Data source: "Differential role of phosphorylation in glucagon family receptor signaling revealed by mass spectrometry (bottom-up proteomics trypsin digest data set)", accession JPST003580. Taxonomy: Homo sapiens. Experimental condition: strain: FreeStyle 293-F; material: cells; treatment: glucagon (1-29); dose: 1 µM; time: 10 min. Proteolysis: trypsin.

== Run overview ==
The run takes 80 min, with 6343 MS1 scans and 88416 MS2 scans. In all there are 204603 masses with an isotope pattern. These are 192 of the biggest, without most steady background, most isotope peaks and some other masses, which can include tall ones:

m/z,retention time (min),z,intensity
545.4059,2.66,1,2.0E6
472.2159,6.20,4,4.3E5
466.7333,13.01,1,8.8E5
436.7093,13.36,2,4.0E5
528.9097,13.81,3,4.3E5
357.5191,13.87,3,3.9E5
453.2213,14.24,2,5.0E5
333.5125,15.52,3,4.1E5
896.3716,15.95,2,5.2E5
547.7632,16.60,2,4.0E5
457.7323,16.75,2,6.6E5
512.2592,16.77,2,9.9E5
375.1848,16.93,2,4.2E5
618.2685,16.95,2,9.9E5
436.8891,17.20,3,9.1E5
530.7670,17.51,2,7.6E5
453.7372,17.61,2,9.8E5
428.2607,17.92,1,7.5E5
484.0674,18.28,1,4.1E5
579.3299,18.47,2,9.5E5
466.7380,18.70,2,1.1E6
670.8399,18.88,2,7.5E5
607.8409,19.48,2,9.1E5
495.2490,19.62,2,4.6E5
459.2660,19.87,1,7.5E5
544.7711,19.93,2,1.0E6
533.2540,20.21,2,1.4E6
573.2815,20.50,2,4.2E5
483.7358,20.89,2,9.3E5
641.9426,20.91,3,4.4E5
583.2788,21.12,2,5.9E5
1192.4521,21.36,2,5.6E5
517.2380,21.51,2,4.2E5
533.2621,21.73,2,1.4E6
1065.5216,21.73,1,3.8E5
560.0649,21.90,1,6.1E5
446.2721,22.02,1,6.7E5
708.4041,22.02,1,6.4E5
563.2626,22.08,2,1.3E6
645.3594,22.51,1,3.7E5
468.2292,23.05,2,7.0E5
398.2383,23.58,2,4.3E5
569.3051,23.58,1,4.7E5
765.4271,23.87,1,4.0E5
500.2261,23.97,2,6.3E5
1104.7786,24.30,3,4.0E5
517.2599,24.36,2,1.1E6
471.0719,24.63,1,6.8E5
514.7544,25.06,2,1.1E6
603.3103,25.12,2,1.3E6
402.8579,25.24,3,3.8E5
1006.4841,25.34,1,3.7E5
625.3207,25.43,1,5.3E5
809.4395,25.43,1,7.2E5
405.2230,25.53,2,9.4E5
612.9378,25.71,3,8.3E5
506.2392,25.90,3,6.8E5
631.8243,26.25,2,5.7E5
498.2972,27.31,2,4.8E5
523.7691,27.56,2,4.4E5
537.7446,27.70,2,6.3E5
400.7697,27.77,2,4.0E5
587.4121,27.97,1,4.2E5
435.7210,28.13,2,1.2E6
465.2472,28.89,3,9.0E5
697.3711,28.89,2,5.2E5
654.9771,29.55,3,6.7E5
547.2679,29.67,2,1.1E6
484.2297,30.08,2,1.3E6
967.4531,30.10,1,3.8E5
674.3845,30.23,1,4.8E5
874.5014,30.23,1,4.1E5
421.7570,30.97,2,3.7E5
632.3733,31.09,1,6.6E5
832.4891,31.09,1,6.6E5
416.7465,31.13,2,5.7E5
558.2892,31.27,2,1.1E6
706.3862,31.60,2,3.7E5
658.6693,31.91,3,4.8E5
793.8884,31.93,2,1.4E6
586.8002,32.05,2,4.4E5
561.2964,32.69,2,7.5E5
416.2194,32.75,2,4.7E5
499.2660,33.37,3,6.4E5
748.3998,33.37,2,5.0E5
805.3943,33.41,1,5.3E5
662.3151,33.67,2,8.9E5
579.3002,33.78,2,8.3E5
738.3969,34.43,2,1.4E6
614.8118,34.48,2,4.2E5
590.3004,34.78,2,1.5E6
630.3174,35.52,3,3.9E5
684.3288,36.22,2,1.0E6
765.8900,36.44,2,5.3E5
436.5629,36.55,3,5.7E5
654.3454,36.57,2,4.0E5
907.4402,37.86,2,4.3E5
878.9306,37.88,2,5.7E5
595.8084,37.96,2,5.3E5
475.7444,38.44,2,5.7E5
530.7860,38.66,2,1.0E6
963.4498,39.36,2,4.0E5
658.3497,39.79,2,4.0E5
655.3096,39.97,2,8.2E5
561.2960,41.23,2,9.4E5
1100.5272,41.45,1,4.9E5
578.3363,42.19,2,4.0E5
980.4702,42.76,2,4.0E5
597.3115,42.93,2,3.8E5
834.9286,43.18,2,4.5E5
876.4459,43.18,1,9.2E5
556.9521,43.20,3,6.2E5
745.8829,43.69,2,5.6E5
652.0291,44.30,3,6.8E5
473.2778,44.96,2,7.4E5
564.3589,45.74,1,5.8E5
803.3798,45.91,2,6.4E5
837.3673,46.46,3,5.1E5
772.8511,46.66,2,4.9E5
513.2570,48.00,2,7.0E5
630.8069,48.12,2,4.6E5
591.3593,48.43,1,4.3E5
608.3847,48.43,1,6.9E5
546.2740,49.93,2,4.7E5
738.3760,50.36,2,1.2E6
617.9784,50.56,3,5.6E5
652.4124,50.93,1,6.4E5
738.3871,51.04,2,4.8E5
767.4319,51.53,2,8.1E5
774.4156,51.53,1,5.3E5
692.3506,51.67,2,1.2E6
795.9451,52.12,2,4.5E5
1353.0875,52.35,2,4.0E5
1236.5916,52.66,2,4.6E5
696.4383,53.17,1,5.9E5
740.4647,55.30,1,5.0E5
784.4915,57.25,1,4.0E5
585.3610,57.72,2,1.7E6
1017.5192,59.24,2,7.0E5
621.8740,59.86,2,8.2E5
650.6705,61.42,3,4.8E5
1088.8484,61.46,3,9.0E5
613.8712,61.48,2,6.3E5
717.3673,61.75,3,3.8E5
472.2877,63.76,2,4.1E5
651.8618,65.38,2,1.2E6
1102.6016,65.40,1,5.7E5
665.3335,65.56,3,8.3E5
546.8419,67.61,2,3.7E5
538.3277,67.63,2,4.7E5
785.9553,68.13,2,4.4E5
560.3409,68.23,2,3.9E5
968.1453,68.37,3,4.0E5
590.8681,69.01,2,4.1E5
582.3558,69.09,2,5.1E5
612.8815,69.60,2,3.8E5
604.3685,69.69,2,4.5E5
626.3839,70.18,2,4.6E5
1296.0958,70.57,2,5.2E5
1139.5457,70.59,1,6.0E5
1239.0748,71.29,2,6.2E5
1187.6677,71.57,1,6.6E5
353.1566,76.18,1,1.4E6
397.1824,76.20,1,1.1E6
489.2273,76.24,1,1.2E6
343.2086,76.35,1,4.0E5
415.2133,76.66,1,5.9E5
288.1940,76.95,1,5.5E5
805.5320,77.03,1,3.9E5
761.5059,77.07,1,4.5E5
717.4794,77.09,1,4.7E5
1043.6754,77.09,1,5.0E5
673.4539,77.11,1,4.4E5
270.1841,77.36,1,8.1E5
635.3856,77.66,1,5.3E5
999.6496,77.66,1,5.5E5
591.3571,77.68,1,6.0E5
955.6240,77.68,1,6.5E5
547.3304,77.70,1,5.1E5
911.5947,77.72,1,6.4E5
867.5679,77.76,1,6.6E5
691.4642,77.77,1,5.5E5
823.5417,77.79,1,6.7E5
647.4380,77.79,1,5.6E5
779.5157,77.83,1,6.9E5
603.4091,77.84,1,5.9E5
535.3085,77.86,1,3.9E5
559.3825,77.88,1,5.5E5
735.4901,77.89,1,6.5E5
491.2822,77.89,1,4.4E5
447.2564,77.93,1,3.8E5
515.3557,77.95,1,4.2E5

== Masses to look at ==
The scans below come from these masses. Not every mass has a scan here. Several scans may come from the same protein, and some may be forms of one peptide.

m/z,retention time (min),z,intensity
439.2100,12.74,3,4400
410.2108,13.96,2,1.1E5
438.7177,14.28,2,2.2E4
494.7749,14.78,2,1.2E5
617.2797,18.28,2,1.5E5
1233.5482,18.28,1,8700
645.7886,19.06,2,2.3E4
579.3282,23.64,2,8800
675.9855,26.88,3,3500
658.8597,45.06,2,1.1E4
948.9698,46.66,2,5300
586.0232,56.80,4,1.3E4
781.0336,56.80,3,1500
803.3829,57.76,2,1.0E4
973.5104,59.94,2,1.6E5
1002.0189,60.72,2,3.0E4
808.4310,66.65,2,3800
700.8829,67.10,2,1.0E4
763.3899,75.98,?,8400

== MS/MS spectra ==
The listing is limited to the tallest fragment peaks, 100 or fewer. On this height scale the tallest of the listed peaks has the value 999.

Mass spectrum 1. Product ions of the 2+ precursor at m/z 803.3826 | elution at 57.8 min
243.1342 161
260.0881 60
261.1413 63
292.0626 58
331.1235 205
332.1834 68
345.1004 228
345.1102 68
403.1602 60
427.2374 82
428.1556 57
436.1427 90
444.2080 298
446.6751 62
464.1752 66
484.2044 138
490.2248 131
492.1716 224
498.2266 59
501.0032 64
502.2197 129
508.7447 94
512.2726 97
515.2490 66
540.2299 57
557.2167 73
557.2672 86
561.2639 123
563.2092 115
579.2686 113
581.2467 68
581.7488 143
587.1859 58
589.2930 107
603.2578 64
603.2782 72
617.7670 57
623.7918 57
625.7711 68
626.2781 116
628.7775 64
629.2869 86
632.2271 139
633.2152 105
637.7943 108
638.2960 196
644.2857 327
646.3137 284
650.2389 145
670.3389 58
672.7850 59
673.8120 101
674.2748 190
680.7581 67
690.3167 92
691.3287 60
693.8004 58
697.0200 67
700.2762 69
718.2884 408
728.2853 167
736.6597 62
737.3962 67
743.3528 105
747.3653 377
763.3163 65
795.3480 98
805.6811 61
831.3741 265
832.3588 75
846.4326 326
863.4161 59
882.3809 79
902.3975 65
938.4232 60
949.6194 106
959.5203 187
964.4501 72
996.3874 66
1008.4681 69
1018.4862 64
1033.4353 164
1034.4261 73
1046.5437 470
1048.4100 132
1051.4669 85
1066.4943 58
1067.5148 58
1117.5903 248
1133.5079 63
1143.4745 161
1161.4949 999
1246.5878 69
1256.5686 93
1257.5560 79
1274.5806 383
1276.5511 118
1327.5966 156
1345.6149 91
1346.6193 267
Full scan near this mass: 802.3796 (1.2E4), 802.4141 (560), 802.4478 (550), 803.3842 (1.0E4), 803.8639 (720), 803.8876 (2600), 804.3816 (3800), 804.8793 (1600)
Top candidate: LEGDSTDLSDQIAEL
Match confidence: 99%
Protein: Myosin-9 (MYH9, P35579)
Peak assignments:
243.1342: b2
260.0881: internal-GDS
261.1413: y2
331.1235: internal-SDQ
332.1834: y3
444.2080: internal-LSDQ
484.2044: b5-H2O
502.2197: b5
603.2578: b6
670.3389: y6-H2O
700.2762: b7-H2O
718.2884: b7
831.3741: b8
1033.4353: b10
1143.4745: b11-H2O
1161.4949: b11
1246.5878: a12
1256.5686: b12-H2O
1257.5560: b12-NH3
1274.5806: b12
1327.5966: b13-H2O
1345.6149: b13

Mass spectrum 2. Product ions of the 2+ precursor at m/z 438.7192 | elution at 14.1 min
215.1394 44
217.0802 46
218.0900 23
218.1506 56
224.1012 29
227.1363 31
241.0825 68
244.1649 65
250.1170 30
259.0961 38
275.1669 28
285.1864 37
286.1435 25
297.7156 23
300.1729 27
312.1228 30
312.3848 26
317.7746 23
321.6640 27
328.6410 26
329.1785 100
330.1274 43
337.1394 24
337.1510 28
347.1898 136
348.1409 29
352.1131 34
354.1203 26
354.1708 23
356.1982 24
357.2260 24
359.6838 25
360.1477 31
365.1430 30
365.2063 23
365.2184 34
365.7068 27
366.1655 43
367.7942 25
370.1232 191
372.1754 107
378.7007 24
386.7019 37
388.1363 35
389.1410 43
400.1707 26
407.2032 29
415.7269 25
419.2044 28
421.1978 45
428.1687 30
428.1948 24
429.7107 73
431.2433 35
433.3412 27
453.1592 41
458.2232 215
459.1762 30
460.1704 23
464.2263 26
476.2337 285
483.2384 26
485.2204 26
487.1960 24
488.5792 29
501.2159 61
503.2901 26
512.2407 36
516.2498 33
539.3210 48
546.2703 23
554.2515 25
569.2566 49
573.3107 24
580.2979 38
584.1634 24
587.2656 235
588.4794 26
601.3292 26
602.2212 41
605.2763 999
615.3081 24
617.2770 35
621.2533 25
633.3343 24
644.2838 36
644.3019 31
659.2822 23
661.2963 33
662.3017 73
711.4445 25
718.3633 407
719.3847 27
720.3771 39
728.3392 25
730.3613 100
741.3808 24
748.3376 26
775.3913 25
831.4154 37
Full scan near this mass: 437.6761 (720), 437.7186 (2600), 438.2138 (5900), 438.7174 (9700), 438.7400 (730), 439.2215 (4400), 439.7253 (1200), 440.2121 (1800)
Top candidate: (cam)-TLEEEAK
Match confidence: 65%
Protein: Myosin-9 (MYH9, P35579), if the peptide is right
Peak assignments:
218.1506: y2
244.1649: a2
329.1785: y3-H2O
330.1274: internal-EEA
347.1898: y3
359.6838: y6 2+
370.1232: internal-EEE-H2O
372.1754: internal-LEE
388.1363: internal-EEE
429.7107: precursor-H2O 2+
458.2232: y4-H2O
476.2337: y4
501.2159: internal-LEEE
512.2407: b4-H2O
587.2656: y5-H2O
605.2763: y5
659.2822: b5
718.3633: y6

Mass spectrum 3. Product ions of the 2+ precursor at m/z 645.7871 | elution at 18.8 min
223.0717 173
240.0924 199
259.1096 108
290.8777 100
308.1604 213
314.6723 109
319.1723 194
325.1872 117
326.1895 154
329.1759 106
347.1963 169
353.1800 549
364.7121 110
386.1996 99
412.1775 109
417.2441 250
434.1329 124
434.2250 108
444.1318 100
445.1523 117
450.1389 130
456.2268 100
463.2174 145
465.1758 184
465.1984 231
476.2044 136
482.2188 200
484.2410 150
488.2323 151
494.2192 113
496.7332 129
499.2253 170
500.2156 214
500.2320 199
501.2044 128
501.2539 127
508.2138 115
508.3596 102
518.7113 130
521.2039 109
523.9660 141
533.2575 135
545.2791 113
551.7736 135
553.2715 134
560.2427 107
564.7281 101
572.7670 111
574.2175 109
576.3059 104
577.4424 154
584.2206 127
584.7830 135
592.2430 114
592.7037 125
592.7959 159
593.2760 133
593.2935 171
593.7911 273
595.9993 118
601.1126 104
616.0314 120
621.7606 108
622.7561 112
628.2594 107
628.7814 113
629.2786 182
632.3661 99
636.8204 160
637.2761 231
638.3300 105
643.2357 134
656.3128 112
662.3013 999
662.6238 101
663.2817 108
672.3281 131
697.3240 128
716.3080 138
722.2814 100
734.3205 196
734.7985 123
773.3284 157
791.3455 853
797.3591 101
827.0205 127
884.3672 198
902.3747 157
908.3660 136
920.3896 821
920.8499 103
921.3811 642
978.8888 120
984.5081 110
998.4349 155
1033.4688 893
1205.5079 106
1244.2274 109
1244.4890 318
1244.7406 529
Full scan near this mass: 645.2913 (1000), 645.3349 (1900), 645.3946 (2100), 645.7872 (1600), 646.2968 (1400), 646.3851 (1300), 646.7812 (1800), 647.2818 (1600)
Top candidate: EQLEEEE(cam)EAK
Match confidence: 60%
Close rivals: EQLEEEEE(cam)AK, 10%
Same sequence; the site is what is uncertain.
Protein: Myosin-9 (MYH9, P35579), if the peptide is right
Peak assignments for the first candidate:
347.1963: y3
353.1800: b3-H2O
482.2188: b4-H2O
500.2320: b4
533.2575: y4
629.2786: b5
637.2761: precursor-NH3 2+
662.3013: y5
773.3284: y6-H2O
791.3455: y6
902.3747: y7-H2O
920.3896: y7
1033.4688: y8

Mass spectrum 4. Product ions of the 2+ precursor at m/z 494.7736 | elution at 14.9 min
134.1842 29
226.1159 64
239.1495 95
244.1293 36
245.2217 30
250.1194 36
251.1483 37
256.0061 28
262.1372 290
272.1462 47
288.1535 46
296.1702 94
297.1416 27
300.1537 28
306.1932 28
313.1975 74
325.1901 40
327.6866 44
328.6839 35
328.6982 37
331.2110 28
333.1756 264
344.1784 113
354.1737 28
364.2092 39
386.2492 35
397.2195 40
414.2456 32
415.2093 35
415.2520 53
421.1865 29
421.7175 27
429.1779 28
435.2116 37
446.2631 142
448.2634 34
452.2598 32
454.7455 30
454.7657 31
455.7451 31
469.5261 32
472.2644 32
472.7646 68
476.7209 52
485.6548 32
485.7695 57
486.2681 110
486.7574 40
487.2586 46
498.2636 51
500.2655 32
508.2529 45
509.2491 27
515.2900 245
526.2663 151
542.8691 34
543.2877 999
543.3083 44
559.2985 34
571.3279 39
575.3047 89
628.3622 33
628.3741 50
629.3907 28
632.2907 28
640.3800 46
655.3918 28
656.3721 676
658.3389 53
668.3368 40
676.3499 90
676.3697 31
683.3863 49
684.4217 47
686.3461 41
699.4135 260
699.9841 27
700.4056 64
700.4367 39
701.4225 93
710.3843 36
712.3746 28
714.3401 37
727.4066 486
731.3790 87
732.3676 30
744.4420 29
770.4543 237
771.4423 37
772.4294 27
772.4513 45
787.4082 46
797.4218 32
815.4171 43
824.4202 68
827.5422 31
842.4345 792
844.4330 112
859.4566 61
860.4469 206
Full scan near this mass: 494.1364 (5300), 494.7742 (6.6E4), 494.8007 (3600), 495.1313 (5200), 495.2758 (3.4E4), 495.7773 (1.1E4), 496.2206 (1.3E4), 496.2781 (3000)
Top candidate: (cam)-VRTELADK
Match confidence: 75%
Protein: Myosin-9 (MYH9, P35579), if the peptide is right
Peak assignments:
244.1293: y2-H2O
262.1372: y2
272.1462: b4 2+
288.1535: y5 2+
296.1702: b2-NH3
300.1537: internal-LAD
313.1975: b2
328.6839: b5 2+
333.1756: y3
344.1784: internal-TEL
364.2092: b6 2+
386.2492: a3
397.2195: b3-NH3
414.2456: b3
421.7175: b7 2+
446.2631: y4
485.7695: precursor-H2O 2+
486.2681: precursor-NH3 2+
515.2900: a4
526.2663: b4-NH3
543.2877: b4
575.3047: y5
628.3741: a5
656.3721: b5
658.3389: y6-H2O
676.3499: y6
699.4135: a6
710.3843: b6-NH3
727.4066: b6
815.4171: y7-NH3
824.4202: b7-H2O
842.4345: b7

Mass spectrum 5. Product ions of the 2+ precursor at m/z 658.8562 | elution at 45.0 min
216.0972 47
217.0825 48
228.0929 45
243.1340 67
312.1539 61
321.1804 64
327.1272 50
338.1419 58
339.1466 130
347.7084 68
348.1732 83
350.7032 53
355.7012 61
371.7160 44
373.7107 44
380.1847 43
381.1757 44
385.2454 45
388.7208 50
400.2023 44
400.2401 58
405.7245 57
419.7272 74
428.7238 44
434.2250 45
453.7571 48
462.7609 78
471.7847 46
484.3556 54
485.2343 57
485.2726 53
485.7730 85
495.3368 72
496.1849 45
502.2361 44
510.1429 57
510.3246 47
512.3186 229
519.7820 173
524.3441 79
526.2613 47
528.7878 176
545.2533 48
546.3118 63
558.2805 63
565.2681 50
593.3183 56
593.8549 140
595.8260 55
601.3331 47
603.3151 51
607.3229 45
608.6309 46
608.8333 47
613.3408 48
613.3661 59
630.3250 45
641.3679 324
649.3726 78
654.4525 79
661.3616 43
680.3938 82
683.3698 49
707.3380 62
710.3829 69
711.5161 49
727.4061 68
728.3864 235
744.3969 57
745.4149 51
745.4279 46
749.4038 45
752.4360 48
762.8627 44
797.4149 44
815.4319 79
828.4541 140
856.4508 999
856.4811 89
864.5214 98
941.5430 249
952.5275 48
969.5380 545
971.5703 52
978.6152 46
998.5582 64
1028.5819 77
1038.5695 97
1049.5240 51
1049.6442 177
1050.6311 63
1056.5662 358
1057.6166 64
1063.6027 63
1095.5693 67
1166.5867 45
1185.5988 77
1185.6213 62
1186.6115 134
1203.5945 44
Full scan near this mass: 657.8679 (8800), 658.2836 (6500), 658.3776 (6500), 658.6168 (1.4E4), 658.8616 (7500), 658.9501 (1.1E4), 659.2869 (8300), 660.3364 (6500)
Top candidate: IRELESQISEL
Match confidence: 99%
Protein: Myosin-9 (MYH9, P35579)
Peak assignments:
216.0972: internal-SQ
217.0825: internal-ES
243.1340: y2-H2O
321.1804: b5 2+
348.1732: y3
355.7012: b6-H2O 2+
419.7272: b7-H2O 2+
428.7238: b7 2+
485.2726: b8 2+
512.3186: b4
519.7820: b9-H2O 2+
528.7878: b9 2+
593.3183: b10 2+
613.3661: a5
641.3679: b5
710.3829: b6-H2O
728.3864: b6
828.4541: a7
856.4508: b7
941.5430: a8
952.5275: b8-NH3
969.5380: b8
1038.5695: b9-H2O
1056.5662: b9
1185.6213: b10
1186.6115: y10-NH3

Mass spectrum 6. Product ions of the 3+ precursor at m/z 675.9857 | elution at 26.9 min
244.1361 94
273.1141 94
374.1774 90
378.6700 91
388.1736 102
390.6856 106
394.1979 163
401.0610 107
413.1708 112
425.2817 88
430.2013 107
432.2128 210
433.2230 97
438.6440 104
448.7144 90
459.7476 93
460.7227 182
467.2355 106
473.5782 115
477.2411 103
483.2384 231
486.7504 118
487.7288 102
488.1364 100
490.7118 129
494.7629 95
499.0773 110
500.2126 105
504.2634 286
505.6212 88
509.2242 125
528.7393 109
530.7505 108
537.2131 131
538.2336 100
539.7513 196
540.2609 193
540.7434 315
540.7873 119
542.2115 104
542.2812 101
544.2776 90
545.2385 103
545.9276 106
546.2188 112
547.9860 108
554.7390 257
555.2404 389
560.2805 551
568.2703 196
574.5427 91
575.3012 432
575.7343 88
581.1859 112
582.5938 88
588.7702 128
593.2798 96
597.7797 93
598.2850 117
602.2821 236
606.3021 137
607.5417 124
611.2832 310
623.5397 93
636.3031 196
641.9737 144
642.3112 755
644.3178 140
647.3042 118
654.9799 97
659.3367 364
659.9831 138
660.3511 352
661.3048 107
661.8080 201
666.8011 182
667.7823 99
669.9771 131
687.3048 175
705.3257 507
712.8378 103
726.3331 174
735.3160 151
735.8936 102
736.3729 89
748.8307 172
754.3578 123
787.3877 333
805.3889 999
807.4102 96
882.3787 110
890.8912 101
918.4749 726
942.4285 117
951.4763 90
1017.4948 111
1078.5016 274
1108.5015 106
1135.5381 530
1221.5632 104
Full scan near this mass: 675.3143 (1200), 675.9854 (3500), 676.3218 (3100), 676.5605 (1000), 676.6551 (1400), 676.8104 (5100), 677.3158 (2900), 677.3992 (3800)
Top candidate: (cam)-KKM(ox)EDSVGC(cam)LETAEEVK
Match confidence: 35%
Close rivals: KKM(ox)E(cam)DSVGC(cam)LETAEEVK, 15%; KKM(ox)ED(cam)SVGC(cam)LETAEEVK, 10%; KK(cam)M(ox)EDSVGC(cam)LETAEEVK, 10%
Same sequence; the site is what is uncertain.
Protein: Myosin-9 (MYH9, P35579), if the peptide is right
Peak assignments for the first candidate:
388.1736: b6-NH3 2+
394.1979: y7-H2O 2+
459.7476: y8 2+
504.2634: y4
530.7505: y9-H2O 2+
539.7513: y9 2+
546.2188: b9-NH3 2+
554.7390: b9 2+
568.2703: y10 2+
575.3012: y5
602.2821: b10-H2O 2+
611.2832: b10 2+
659.3367: y6-NH3
666.8011: b11-H2O 2+
669.9771: precursor-H2O 3+
687.3048: b5-H2O
705.3257: b5
726.3331: b12 2+
787.3877: y7-H2O
805.3889: y7
882.3787: b15-NH3 2+
890.8912: b15 2+
918.4749: y8
1078.5016: y9
1135.5381: y10
1221.5632: b10

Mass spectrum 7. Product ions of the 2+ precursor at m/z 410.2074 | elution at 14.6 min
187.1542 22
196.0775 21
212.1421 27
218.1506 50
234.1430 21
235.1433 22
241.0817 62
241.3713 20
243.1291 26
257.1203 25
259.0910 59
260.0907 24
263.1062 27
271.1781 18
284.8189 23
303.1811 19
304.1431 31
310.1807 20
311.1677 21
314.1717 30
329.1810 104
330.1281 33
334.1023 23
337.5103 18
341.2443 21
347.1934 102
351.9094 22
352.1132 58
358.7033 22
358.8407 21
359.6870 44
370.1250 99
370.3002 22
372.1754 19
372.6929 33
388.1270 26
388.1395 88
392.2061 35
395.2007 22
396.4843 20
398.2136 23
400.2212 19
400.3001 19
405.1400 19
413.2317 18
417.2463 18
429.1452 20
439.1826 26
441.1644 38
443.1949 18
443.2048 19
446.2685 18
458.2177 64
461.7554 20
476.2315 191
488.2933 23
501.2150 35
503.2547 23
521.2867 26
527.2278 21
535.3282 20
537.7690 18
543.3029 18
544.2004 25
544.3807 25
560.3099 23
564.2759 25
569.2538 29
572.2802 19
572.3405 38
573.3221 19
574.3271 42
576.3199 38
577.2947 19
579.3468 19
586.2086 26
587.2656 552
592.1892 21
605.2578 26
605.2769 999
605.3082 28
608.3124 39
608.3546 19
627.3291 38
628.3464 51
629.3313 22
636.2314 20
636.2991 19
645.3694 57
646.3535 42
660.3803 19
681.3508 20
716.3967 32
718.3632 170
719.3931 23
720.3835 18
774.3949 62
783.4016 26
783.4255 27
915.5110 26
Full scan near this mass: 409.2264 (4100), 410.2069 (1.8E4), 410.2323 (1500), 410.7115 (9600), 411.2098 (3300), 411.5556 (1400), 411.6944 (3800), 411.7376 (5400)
Top candidate: TLEEEAK
Match confidence: 95%
Protein: Myosin-9 (MYH9, P35579)
Peak assignments:
218.1506: y2
241.0817: internal-EE-H2O
259.0910: internal-EE
329.1810: y3-H2O
330.1281: internal-EEA
347.1934: y3
359.6870: y6 2+
372.1754: internal-LEE
476.2315: y4
587.2656: y5-H2O
605.2769: y5
718.3632: y6

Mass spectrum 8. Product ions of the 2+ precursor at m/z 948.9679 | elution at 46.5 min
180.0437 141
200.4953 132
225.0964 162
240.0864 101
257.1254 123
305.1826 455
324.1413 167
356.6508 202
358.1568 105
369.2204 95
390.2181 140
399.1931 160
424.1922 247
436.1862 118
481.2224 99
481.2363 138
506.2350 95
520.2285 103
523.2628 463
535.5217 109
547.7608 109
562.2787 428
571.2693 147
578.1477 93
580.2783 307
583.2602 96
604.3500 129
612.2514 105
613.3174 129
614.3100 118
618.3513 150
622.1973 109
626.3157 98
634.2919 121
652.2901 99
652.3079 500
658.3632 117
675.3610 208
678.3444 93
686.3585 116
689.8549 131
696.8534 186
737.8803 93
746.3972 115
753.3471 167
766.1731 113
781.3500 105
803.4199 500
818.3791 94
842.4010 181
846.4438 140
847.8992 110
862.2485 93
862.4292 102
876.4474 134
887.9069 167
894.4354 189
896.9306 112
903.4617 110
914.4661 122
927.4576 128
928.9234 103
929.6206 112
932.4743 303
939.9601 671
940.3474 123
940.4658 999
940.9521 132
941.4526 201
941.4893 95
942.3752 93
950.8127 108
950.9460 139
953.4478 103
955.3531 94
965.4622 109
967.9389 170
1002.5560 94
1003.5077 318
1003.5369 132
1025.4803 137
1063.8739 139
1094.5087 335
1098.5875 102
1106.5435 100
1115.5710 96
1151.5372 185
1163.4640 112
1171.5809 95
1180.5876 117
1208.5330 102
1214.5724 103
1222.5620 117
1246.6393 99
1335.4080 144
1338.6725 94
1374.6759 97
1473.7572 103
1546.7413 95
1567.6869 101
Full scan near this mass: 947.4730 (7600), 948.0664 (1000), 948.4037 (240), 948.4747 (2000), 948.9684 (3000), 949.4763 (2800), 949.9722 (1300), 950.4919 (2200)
Top candidate: HSQAVEELAEQLE(cam)QTK
Match confidence: 35%
Close rivals: HSQAVEELAEQLEQTK(cam), 15%
Same sequence; the site is what is uncertain.
Protein: Myosin-9 (MYH9, P35579), if the peptide is right
Peak assignments for the first candidate:
225.0964: b2
424.1922: b4
506.2350: b5-NH3
523.2628: b5
547.7608: b10 2+
562.2787: y4
614.3100: y10-H2O 2+
634.2919: b6-H2O
652.3079: b6
675.3610: y5
781.3500: b7
803.4199: y6
894.4354: b8
914.4661: y7-H2O
932.4743: y7
939.9601: precursor-H2O 2+
940.4658: precursor-NH3 2+
965.4622: b9
1003.5077: y8
1094.5087: b10
1098.5875: y9-H2O
1222.5620: b11
1374.6759: y11
1473.7572: y12

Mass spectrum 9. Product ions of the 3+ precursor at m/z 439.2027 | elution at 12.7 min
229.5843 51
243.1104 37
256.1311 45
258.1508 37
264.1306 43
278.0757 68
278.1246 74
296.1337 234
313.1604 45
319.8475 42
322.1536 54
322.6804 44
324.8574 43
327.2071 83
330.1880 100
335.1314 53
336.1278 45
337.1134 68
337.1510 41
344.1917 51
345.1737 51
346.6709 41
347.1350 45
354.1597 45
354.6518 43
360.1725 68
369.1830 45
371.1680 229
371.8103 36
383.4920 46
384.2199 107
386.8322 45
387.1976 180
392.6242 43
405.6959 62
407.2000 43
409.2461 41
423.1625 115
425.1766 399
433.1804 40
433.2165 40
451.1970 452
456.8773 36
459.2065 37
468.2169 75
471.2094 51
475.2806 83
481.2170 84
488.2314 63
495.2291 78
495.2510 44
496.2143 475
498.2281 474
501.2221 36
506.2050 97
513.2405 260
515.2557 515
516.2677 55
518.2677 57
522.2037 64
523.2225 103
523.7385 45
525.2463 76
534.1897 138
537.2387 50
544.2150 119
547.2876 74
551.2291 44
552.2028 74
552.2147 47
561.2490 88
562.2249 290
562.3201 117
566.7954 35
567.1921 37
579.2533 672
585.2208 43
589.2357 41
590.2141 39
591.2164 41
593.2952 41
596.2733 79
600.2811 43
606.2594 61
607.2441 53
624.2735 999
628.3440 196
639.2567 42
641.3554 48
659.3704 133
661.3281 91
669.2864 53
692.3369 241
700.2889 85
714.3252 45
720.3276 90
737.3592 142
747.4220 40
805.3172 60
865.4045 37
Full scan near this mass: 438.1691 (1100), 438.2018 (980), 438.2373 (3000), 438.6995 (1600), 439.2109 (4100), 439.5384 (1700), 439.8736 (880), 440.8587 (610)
Top candidate: TH(cam)EAQIQEM(ox)R
Match confidence: 20%
Close rivals: (cam)-THEAQIQEM(ox)R, 15%
Same sequence; the site is what is uncertain.
Protein: Myosin-9 (MYH9, P35579), if the peptide is right
Peak assignments for the first candidate:
278.1246: b2-H2O
296.1337: b2
322.1536: y2
346.6709: y5 2+
360.1725: b6-H2O 2+
369.1830: b6 2+
387.1976: y3-CH4SO
425.1766: b3
433.1804: y3-H2O
433.2165: b7 2+
451.1970: y3
468.2169: a4
496.2143: b4
515.2557: y4-CH4SO
523.2225: internal-H(cam)EAQ
561.2490: y4-H2O
562.2249: y4-NH3
579.2533: y4
596.2733: a5
606.2594: b5-H2O
607.2441: b5-NH3
624.2735: b5
628.3440: y5-CH4SO
692.3369: y5
720.3276: b6-NH3
737.3592: b6
865.4045: b7

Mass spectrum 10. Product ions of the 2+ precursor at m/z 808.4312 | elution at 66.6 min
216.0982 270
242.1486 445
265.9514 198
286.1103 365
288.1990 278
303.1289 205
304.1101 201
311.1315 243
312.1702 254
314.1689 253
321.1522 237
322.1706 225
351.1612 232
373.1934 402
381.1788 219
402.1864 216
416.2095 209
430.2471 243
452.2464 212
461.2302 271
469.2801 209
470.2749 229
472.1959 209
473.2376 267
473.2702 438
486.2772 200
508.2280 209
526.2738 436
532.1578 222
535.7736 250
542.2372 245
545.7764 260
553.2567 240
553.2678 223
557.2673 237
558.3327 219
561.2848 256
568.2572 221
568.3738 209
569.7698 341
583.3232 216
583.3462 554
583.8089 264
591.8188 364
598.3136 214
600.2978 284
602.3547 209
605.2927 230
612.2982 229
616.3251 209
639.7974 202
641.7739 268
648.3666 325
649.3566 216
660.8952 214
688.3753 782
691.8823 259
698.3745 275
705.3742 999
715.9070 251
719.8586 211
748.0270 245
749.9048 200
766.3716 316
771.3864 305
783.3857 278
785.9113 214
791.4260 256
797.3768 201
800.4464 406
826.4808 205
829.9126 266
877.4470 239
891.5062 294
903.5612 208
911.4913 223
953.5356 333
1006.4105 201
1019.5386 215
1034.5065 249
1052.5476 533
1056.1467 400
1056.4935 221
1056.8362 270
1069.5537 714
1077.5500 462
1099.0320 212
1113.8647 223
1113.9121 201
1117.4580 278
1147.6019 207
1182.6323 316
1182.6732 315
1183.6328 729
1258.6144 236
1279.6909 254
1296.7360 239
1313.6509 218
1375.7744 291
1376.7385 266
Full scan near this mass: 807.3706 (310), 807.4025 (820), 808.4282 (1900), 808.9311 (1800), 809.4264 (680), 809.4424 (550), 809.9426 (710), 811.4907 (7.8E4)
Top candidate: LQVELDNVTGLLSQS
Match confidence: 80%
Protein: Myosin-9 (MYH9, P35579), if the peptide is right
Peak assignments:
216.0982: y2-H2O
242.1486: b2
303.1289: y3-H2O
304.1101: y3-NH3
416.2095: y4-H2O
452.2464: b4-H2O
583.3462: b5
698.3745: b6
705.3742: y7
911.4913: b8
1069.5537: b10
1182.6323: b11
1258.6144: y12-NH3

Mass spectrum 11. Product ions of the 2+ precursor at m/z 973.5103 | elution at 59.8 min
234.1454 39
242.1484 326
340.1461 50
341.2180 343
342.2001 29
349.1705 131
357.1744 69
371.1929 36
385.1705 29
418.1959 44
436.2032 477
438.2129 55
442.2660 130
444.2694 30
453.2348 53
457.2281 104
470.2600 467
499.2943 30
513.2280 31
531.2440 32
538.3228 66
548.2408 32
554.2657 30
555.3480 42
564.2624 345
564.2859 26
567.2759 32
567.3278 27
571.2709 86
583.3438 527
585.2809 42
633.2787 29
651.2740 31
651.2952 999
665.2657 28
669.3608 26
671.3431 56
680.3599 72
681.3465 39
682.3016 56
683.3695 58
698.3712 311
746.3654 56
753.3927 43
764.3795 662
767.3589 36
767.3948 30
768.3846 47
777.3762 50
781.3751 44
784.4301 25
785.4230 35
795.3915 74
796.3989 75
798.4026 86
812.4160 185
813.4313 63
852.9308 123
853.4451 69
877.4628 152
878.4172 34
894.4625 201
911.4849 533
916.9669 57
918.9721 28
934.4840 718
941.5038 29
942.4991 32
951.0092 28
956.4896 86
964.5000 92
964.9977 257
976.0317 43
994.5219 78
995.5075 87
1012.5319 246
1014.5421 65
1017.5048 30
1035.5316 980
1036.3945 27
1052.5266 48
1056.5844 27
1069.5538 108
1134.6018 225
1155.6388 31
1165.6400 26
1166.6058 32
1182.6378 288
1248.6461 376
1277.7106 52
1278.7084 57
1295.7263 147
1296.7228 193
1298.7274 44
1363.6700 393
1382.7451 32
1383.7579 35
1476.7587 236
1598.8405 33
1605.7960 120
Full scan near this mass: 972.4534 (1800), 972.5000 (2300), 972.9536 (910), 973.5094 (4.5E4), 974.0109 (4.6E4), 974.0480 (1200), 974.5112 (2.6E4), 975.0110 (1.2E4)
Top candidate: LQVELDNVTGLLSQSDSK
Match confidence: 99%
Protein: Myosin-9 (MYH9, P35579)
Peak assignments:
234.1454: y2
242.1484: b2
341.2180: b3
342.2001: internal-VEL
349.1705: y3
357.1744: internal-QVE
418.1959: y4-H2O
436.2032: y4
442.2660: a4
453.2348: b4-NH3
457.2281: internal-VELD
470.2600: b4
555.3480: a5
564.2624: y5
583.3438: b5
633.2787: y6-H2O
651.2952: y6
680.3599: b6-H2O
681.3465: b6-NH3
698.3712: b6
746.3654: y7-H2O
764.3795: y7
795.3915: b7-NH3
796.3989: b7-NH3 iso1
812.4160: b7
852.9308: y16 2+
877.4628: y8
894.4625: b8-NH3
911.4849: b8
916.9669: y17 2+
934.4840: y9
964.5000: precursor-H2O 2+
964.9977: precursor-NH3 2+
994.5219: b9-H2O
995.5075: b9-NH3
1012.5319: b9
1035.5316: y10
1052.5266: b10-NH3
1069.5538: b10
1134.6018: y11
1182.6378: b11
1248.6461: y12
1277.7106: b12-H2O
1278.7084: b12-H2O iso1
1295.7263: b12
1296.7228: b12 iso1
1363.6700: y13
1382.7451: b13
1383.7579: b13 iso1
1476.7587: y14
1605.7960: y15

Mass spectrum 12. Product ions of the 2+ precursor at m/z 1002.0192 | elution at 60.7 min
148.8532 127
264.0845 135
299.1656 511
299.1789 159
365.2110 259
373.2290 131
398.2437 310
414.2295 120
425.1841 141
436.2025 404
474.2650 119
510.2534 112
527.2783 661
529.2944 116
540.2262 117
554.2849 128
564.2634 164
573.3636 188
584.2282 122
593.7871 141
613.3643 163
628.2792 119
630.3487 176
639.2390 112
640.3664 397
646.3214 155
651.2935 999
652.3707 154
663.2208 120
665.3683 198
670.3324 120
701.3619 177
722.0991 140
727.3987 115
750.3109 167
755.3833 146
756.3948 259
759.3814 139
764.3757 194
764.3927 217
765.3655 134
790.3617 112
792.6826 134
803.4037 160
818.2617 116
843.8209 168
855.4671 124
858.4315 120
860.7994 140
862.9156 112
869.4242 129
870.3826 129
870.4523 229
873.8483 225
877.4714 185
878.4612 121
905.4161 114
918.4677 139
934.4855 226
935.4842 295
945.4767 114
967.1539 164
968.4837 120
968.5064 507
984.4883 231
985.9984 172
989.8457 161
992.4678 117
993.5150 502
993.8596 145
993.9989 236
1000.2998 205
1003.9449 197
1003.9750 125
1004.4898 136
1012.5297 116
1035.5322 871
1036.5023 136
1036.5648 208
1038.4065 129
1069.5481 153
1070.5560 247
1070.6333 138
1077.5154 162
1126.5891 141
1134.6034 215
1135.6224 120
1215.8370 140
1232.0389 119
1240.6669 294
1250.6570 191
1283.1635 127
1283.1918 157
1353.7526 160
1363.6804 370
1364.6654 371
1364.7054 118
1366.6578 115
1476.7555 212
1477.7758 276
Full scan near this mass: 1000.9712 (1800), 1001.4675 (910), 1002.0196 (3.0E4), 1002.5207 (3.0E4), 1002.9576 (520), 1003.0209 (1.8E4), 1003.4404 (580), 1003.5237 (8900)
Relative to scan 11, the neutral mass is about 57.02 Da heavier. Shared peaks include scan 11's y6, y7, y8, y9, y10, y11, y13 and y14. Moved by the same mass: that scan's b2 to 299.1656, b3 to 398.2437, b4 to 527.2783, b5 to 640.3664, b6 to 755.3833.
Top candidate: (cam)-LQVELDNVTGLLSQSDSK
Match confidence: 75%
Protein: Myosin-9 (MYH9, P35579), if the peptide is right
Peak assignments:
299.1656: b2
398.2437: b3
436.2025: y4
510.2534: b4-NH3
527.2783: b4
564.2634: y5
640.3664: b5
651.2935: y6
727.3987: a6
755.3833: b6
764.3757: y7
803.4037: y15 2+
869.4242: b7
877.4714: y8
934.4855: y9
968.5064: b8
993.5150: precursor-NH3 2+
1035.5322: y10
1069.5481: b9
1126.5891: b10
1134.6034: y11
1363.6804: y13
1476.7555: y14

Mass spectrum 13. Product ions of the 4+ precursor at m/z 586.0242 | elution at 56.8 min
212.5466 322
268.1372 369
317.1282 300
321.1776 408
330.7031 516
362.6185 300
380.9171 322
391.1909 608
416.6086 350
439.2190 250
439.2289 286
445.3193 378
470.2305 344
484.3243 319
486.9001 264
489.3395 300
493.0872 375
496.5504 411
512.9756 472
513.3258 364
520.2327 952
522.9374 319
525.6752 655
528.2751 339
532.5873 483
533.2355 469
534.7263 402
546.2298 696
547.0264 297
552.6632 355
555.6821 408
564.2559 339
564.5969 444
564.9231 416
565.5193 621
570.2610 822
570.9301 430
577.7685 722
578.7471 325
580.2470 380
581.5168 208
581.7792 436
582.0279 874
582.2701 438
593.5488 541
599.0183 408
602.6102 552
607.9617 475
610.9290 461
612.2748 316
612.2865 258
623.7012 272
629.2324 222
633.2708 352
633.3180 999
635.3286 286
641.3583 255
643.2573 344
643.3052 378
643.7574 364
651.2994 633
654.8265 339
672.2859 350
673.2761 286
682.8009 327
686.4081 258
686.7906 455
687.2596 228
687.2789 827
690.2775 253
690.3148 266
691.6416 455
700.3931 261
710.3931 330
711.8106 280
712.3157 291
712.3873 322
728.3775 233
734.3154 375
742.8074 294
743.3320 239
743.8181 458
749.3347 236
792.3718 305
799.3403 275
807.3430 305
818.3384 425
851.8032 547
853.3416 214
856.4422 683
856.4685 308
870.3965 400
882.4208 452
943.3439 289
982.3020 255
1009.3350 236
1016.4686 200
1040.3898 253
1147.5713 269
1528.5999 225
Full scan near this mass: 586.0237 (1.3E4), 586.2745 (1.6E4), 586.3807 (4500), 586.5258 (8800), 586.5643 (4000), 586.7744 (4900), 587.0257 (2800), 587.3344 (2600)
Against scan 5, this peptide measures about 1024.37 Da heavier. The peaks in common include scan 5's b5, b5 2+, b6 and b7.
Top candidate: IRELESQISELQEDLESER and a calcium ion in place of two protons (+37.947 Da), position not fixed by the fragments
Match confidence: 90%
Protein: Myosin-9 (MYH9, P35579)
Peak assignments:
321.1776: b5 2+
391.1909: y3
520.2327: y4
578.7471: y9 2+
581.5168: precursor-H2O 4+
581.7792: precursor-NH3 4+
582.0279: precursor-NH3 4+ iso1
633.3180: y5
641.3583: b5
643.2573: y10 2+
643.7574: y10 2+ iso1
686.7906: y11 2+
700.3931: a6
710.3931: b6-H2O
728.3775: b6
734.3154: y12-H2O 2+
743.3320: y12 2+
807.3430: y13 2+
856.4422: b7

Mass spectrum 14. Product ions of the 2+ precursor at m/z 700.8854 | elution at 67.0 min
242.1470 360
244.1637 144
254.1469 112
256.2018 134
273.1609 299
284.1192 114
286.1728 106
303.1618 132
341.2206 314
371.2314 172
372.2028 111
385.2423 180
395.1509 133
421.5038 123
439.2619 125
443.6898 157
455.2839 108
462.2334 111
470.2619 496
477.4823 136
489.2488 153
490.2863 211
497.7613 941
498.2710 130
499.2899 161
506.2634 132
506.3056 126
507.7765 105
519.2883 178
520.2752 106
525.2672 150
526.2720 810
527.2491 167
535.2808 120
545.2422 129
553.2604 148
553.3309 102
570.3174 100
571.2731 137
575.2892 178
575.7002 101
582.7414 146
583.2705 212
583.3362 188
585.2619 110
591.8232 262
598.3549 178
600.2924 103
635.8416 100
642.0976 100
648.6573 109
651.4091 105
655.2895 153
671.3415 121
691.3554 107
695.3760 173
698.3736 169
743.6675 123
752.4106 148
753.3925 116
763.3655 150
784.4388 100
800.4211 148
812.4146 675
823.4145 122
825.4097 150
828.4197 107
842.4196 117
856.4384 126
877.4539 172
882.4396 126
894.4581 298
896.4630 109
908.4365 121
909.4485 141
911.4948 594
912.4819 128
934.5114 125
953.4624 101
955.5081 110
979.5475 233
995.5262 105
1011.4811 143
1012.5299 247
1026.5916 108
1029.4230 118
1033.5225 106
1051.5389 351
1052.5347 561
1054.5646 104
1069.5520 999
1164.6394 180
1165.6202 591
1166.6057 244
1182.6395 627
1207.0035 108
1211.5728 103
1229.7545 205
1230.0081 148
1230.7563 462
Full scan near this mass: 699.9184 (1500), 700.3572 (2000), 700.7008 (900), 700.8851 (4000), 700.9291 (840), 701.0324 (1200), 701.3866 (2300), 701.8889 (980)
Compared with scan 11, this peptide measures about 545.25 Da lighter. The peaks in common include scan 11's b4, b5, b6, b7, b8, b9, b10 and b11. Shifted by that mass: that scan's y10 to 490.2863 (y5 here).
Top candidate: LQVELDNVTGLLS
Match confidence: 99%
Protein: Myosin-9 (MYH9, P35579)
Peak assignments:
242.1470: b2
341.2206: b3
371.2314: y4-H2O
385.2423: internal-TGLL
470.2619: b4
490.2863: y5
583.3362: b5
698.3736: b6
800.4211: y8-H2O
812.4146: b7
894.4581: b8-NH3
911.4948: b8
1012.5299: b9
1051.5389: b10-H2O
1052.5347: b10-NH3
1069.5520: b10
1164.6394: b11-H2O
1165.6202: b11-NH3
1182.6395: b11

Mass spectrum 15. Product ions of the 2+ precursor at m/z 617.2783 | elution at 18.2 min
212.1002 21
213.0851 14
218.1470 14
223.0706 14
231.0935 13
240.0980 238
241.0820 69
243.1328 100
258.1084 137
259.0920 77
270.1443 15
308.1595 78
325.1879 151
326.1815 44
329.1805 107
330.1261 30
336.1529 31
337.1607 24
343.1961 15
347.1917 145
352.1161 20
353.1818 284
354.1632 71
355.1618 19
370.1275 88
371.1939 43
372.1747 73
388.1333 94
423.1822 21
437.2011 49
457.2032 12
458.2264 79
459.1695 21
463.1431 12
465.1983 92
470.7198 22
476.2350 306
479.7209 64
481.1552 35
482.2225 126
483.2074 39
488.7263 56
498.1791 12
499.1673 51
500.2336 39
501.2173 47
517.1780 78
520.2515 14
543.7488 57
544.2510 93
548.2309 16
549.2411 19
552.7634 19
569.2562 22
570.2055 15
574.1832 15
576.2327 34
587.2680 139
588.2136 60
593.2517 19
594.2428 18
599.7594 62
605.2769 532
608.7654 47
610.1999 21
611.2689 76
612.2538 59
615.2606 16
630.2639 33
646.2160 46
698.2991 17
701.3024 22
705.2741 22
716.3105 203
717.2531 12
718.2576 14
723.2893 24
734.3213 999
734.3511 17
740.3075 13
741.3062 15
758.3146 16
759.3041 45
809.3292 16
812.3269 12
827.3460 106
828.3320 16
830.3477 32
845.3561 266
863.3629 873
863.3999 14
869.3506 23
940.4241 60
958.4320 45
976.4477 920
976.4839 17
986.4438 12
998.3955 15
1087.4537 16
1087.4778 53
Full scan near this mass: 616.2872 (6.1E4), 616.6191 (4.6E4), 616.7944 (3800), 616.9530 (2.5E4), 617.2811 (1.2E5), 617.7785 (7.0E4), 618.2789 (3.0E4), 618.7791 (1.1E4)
Top candidate: EQLEEEEEAK
Match confidence: 99%
Protein: Myosin-9 (MYH9, P35579)
Peak assignments:
218.1470: y2
240.0980: b2-H2O
241.0820: b2-NH3
243.1328: internal-LE
258.1084: b2
259.0920: internal-EE
329.1805: y3-H2O
343.1961: a3
347.1917: y3
353.1818: b3-H2O
354.1632: b3-NH3
370.1275: internal-EEE-H2O
371.1939: b3
372.1747: internal-LEE
388.1333: internal-EEE
423.1822: y7-H2O 2+
458.2264: y4-H2O
459.1695: internal-EEEA
476.2350: y4
479.7209: y8-H2O 2+
482.2225: b4-H2O
483.2074: b4-NH3
488.7263: y8 2+
500.2336: b4
501.2173: internal-LEEE
517.1780: internal-EEEE
543.7488: y9-H2O 2+
552.7634: y9 2+
587.2680: y5-H2O
605.2769: y5
608.7654: precursor-NH3 2+
611.2689: b5-H2O
612.2538: b5-NH3
716.3105: y6-H2O
734.3213: y6
740.3075: b6-H2O
758.3146: b6
845.3561: y7-H2O
863.3629: y7
869.3506: b7-H2O
958.4320: y8-H2O
976.4477: y8
998.3955: b8-H2O
1087.4537: b9
1087.4778: y9-NH3

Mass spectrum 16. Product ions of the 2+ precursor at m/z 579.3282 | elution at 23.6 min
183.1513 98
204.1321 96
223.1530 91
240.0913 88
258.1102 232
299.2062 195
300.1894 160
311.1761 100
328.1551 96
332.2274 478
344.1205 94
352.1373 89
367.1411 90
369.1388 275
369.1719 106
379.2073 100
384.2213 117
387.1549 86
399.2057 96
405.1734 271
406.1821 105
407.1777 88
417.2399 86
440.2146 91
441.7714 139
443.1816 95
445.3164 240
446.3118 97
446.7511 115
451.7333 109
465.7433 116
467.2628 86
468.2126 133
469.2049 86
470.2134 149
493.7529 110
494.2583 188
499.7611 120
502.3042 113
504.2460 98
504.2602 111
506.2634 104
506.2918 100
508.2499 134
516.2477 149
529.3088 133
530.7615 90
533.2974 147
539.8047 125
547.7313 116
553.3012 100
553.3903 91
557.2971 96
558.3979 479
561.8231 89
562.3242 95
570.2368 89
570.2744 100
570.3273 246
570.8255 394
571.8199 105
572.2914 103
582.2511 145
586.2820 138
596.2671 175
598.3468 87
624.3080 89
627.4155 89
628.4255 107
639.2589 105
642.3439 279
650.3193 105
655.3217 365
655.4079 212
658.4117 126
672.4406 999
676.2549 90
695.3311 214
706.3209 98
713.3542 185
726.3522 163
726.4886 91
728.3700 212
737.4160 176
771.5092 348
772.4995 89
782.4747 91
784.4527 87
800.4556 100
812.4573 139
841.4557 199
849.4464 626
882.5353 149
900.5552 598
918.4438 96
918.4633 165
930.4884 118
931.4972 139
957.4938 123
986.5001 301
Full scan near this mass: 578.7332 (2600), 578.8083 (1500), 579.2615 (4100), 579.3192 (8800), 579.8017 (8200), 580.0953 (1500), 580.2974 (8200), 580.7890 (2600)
Top candidate: EQEVNILK(cam)K
Match confidence: 60%
Close rivals: EQEVNILKK(cam), 15%
Same sequence; the site is what is uncertain.
Protein: Myosin-9 (MYH9, P35579), if the peptide is right
Peak assignments for the first candidate:
258.1102: b2
332.2274: y2
369.1388: b3-H2O
387.1549: b3
441.7714: y7-H2O 2+
445.3164: y3
468.2126: b4-H2O
506.2918: y8-NH3 2+
558.3979: y4
570.3273: precursor-H2O 2+
570.8255: precursor-NH3 2+
582.2511: b5-H2O
655.4079: y5-NH3
672.4406: y5
695.3311: b6-H2O
713.3542: b6
771.5092: y6
882.5353: y7-H2O
900.5552: y7

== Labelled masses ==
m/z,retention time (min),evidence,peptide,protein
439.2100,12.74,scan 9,TH(cam)EAQIQEM(ox)R (only a guess),"MYH9, if the peptide is right"
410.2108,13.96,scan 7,TLEEEAK,MYH9
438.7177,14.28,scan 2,(cam)-TLEEEAK (uncertain),"MYH9, if the peptide is right"
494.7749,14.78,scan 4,(cam)-VRTELADK (uncertain),"MYH9, if the peptide is right"
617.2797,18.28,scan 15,EQLEEEEEAK,MYH9
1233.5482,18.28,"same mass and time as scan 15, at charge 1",EQLEEEEEAK,MYH9
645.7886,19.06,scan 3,EQLEEEE(cam)EAK (uncertain),"MYH9, if the peptide is right"
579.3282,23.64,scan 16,EQEVNILK(cam)K (uncertain),"MYH9, if the peptide is right"
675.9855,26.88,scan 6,(cam)-KKM(ox)EDSVGC(cam)LETAEEVK (only a guess),"MYH9, if the peptide is right"
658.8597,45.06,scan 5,IRELESQISEL,MYH9
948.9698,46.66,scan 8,HSQAVEELAEQLE(cam)QTK (only a guess),"MYH9, if the peptide is right"
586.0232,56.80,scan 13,IRELESQISELQEDLESER with a calcium ion in place of two protons (+37.947 Da) (unlocalised),MYH9
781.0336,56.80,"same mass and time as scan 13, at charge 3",IRELESQISELQEDLESER + a calcium ion in place of two protons (+37.947 Da) (site open),MYH9
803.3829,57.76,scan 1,LEGDSTDLSDQIAEL,MYH9
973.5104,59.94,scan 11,LQVELDNVTGLLSQSDSK,MYH9
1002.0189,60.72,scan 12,(cam)-LQVELDNVTGLLSQSDSK (uncertain),"MYH9, if the peptide is right"
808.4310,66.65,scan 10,LQVELDNVTGLLSQS (uncertain),"MYH9, if the peptide is right"
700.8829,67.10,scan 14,LQVELDNVTGLLS,MYH9
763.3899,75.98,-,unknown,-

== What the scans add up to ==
- Scans 1, 5, 7, 11, 13, 14 and 15: 7 peptides of Myosin-9 (MYH9, P35579). These scans cover residues 1053-1067, 1106-1124, 1175-1181, 1278-1295 and 1343-1352 of its 1960 residues. Scans 2, 3, 4, 6, 8, 9, 10, 12 and 16 may belong here too.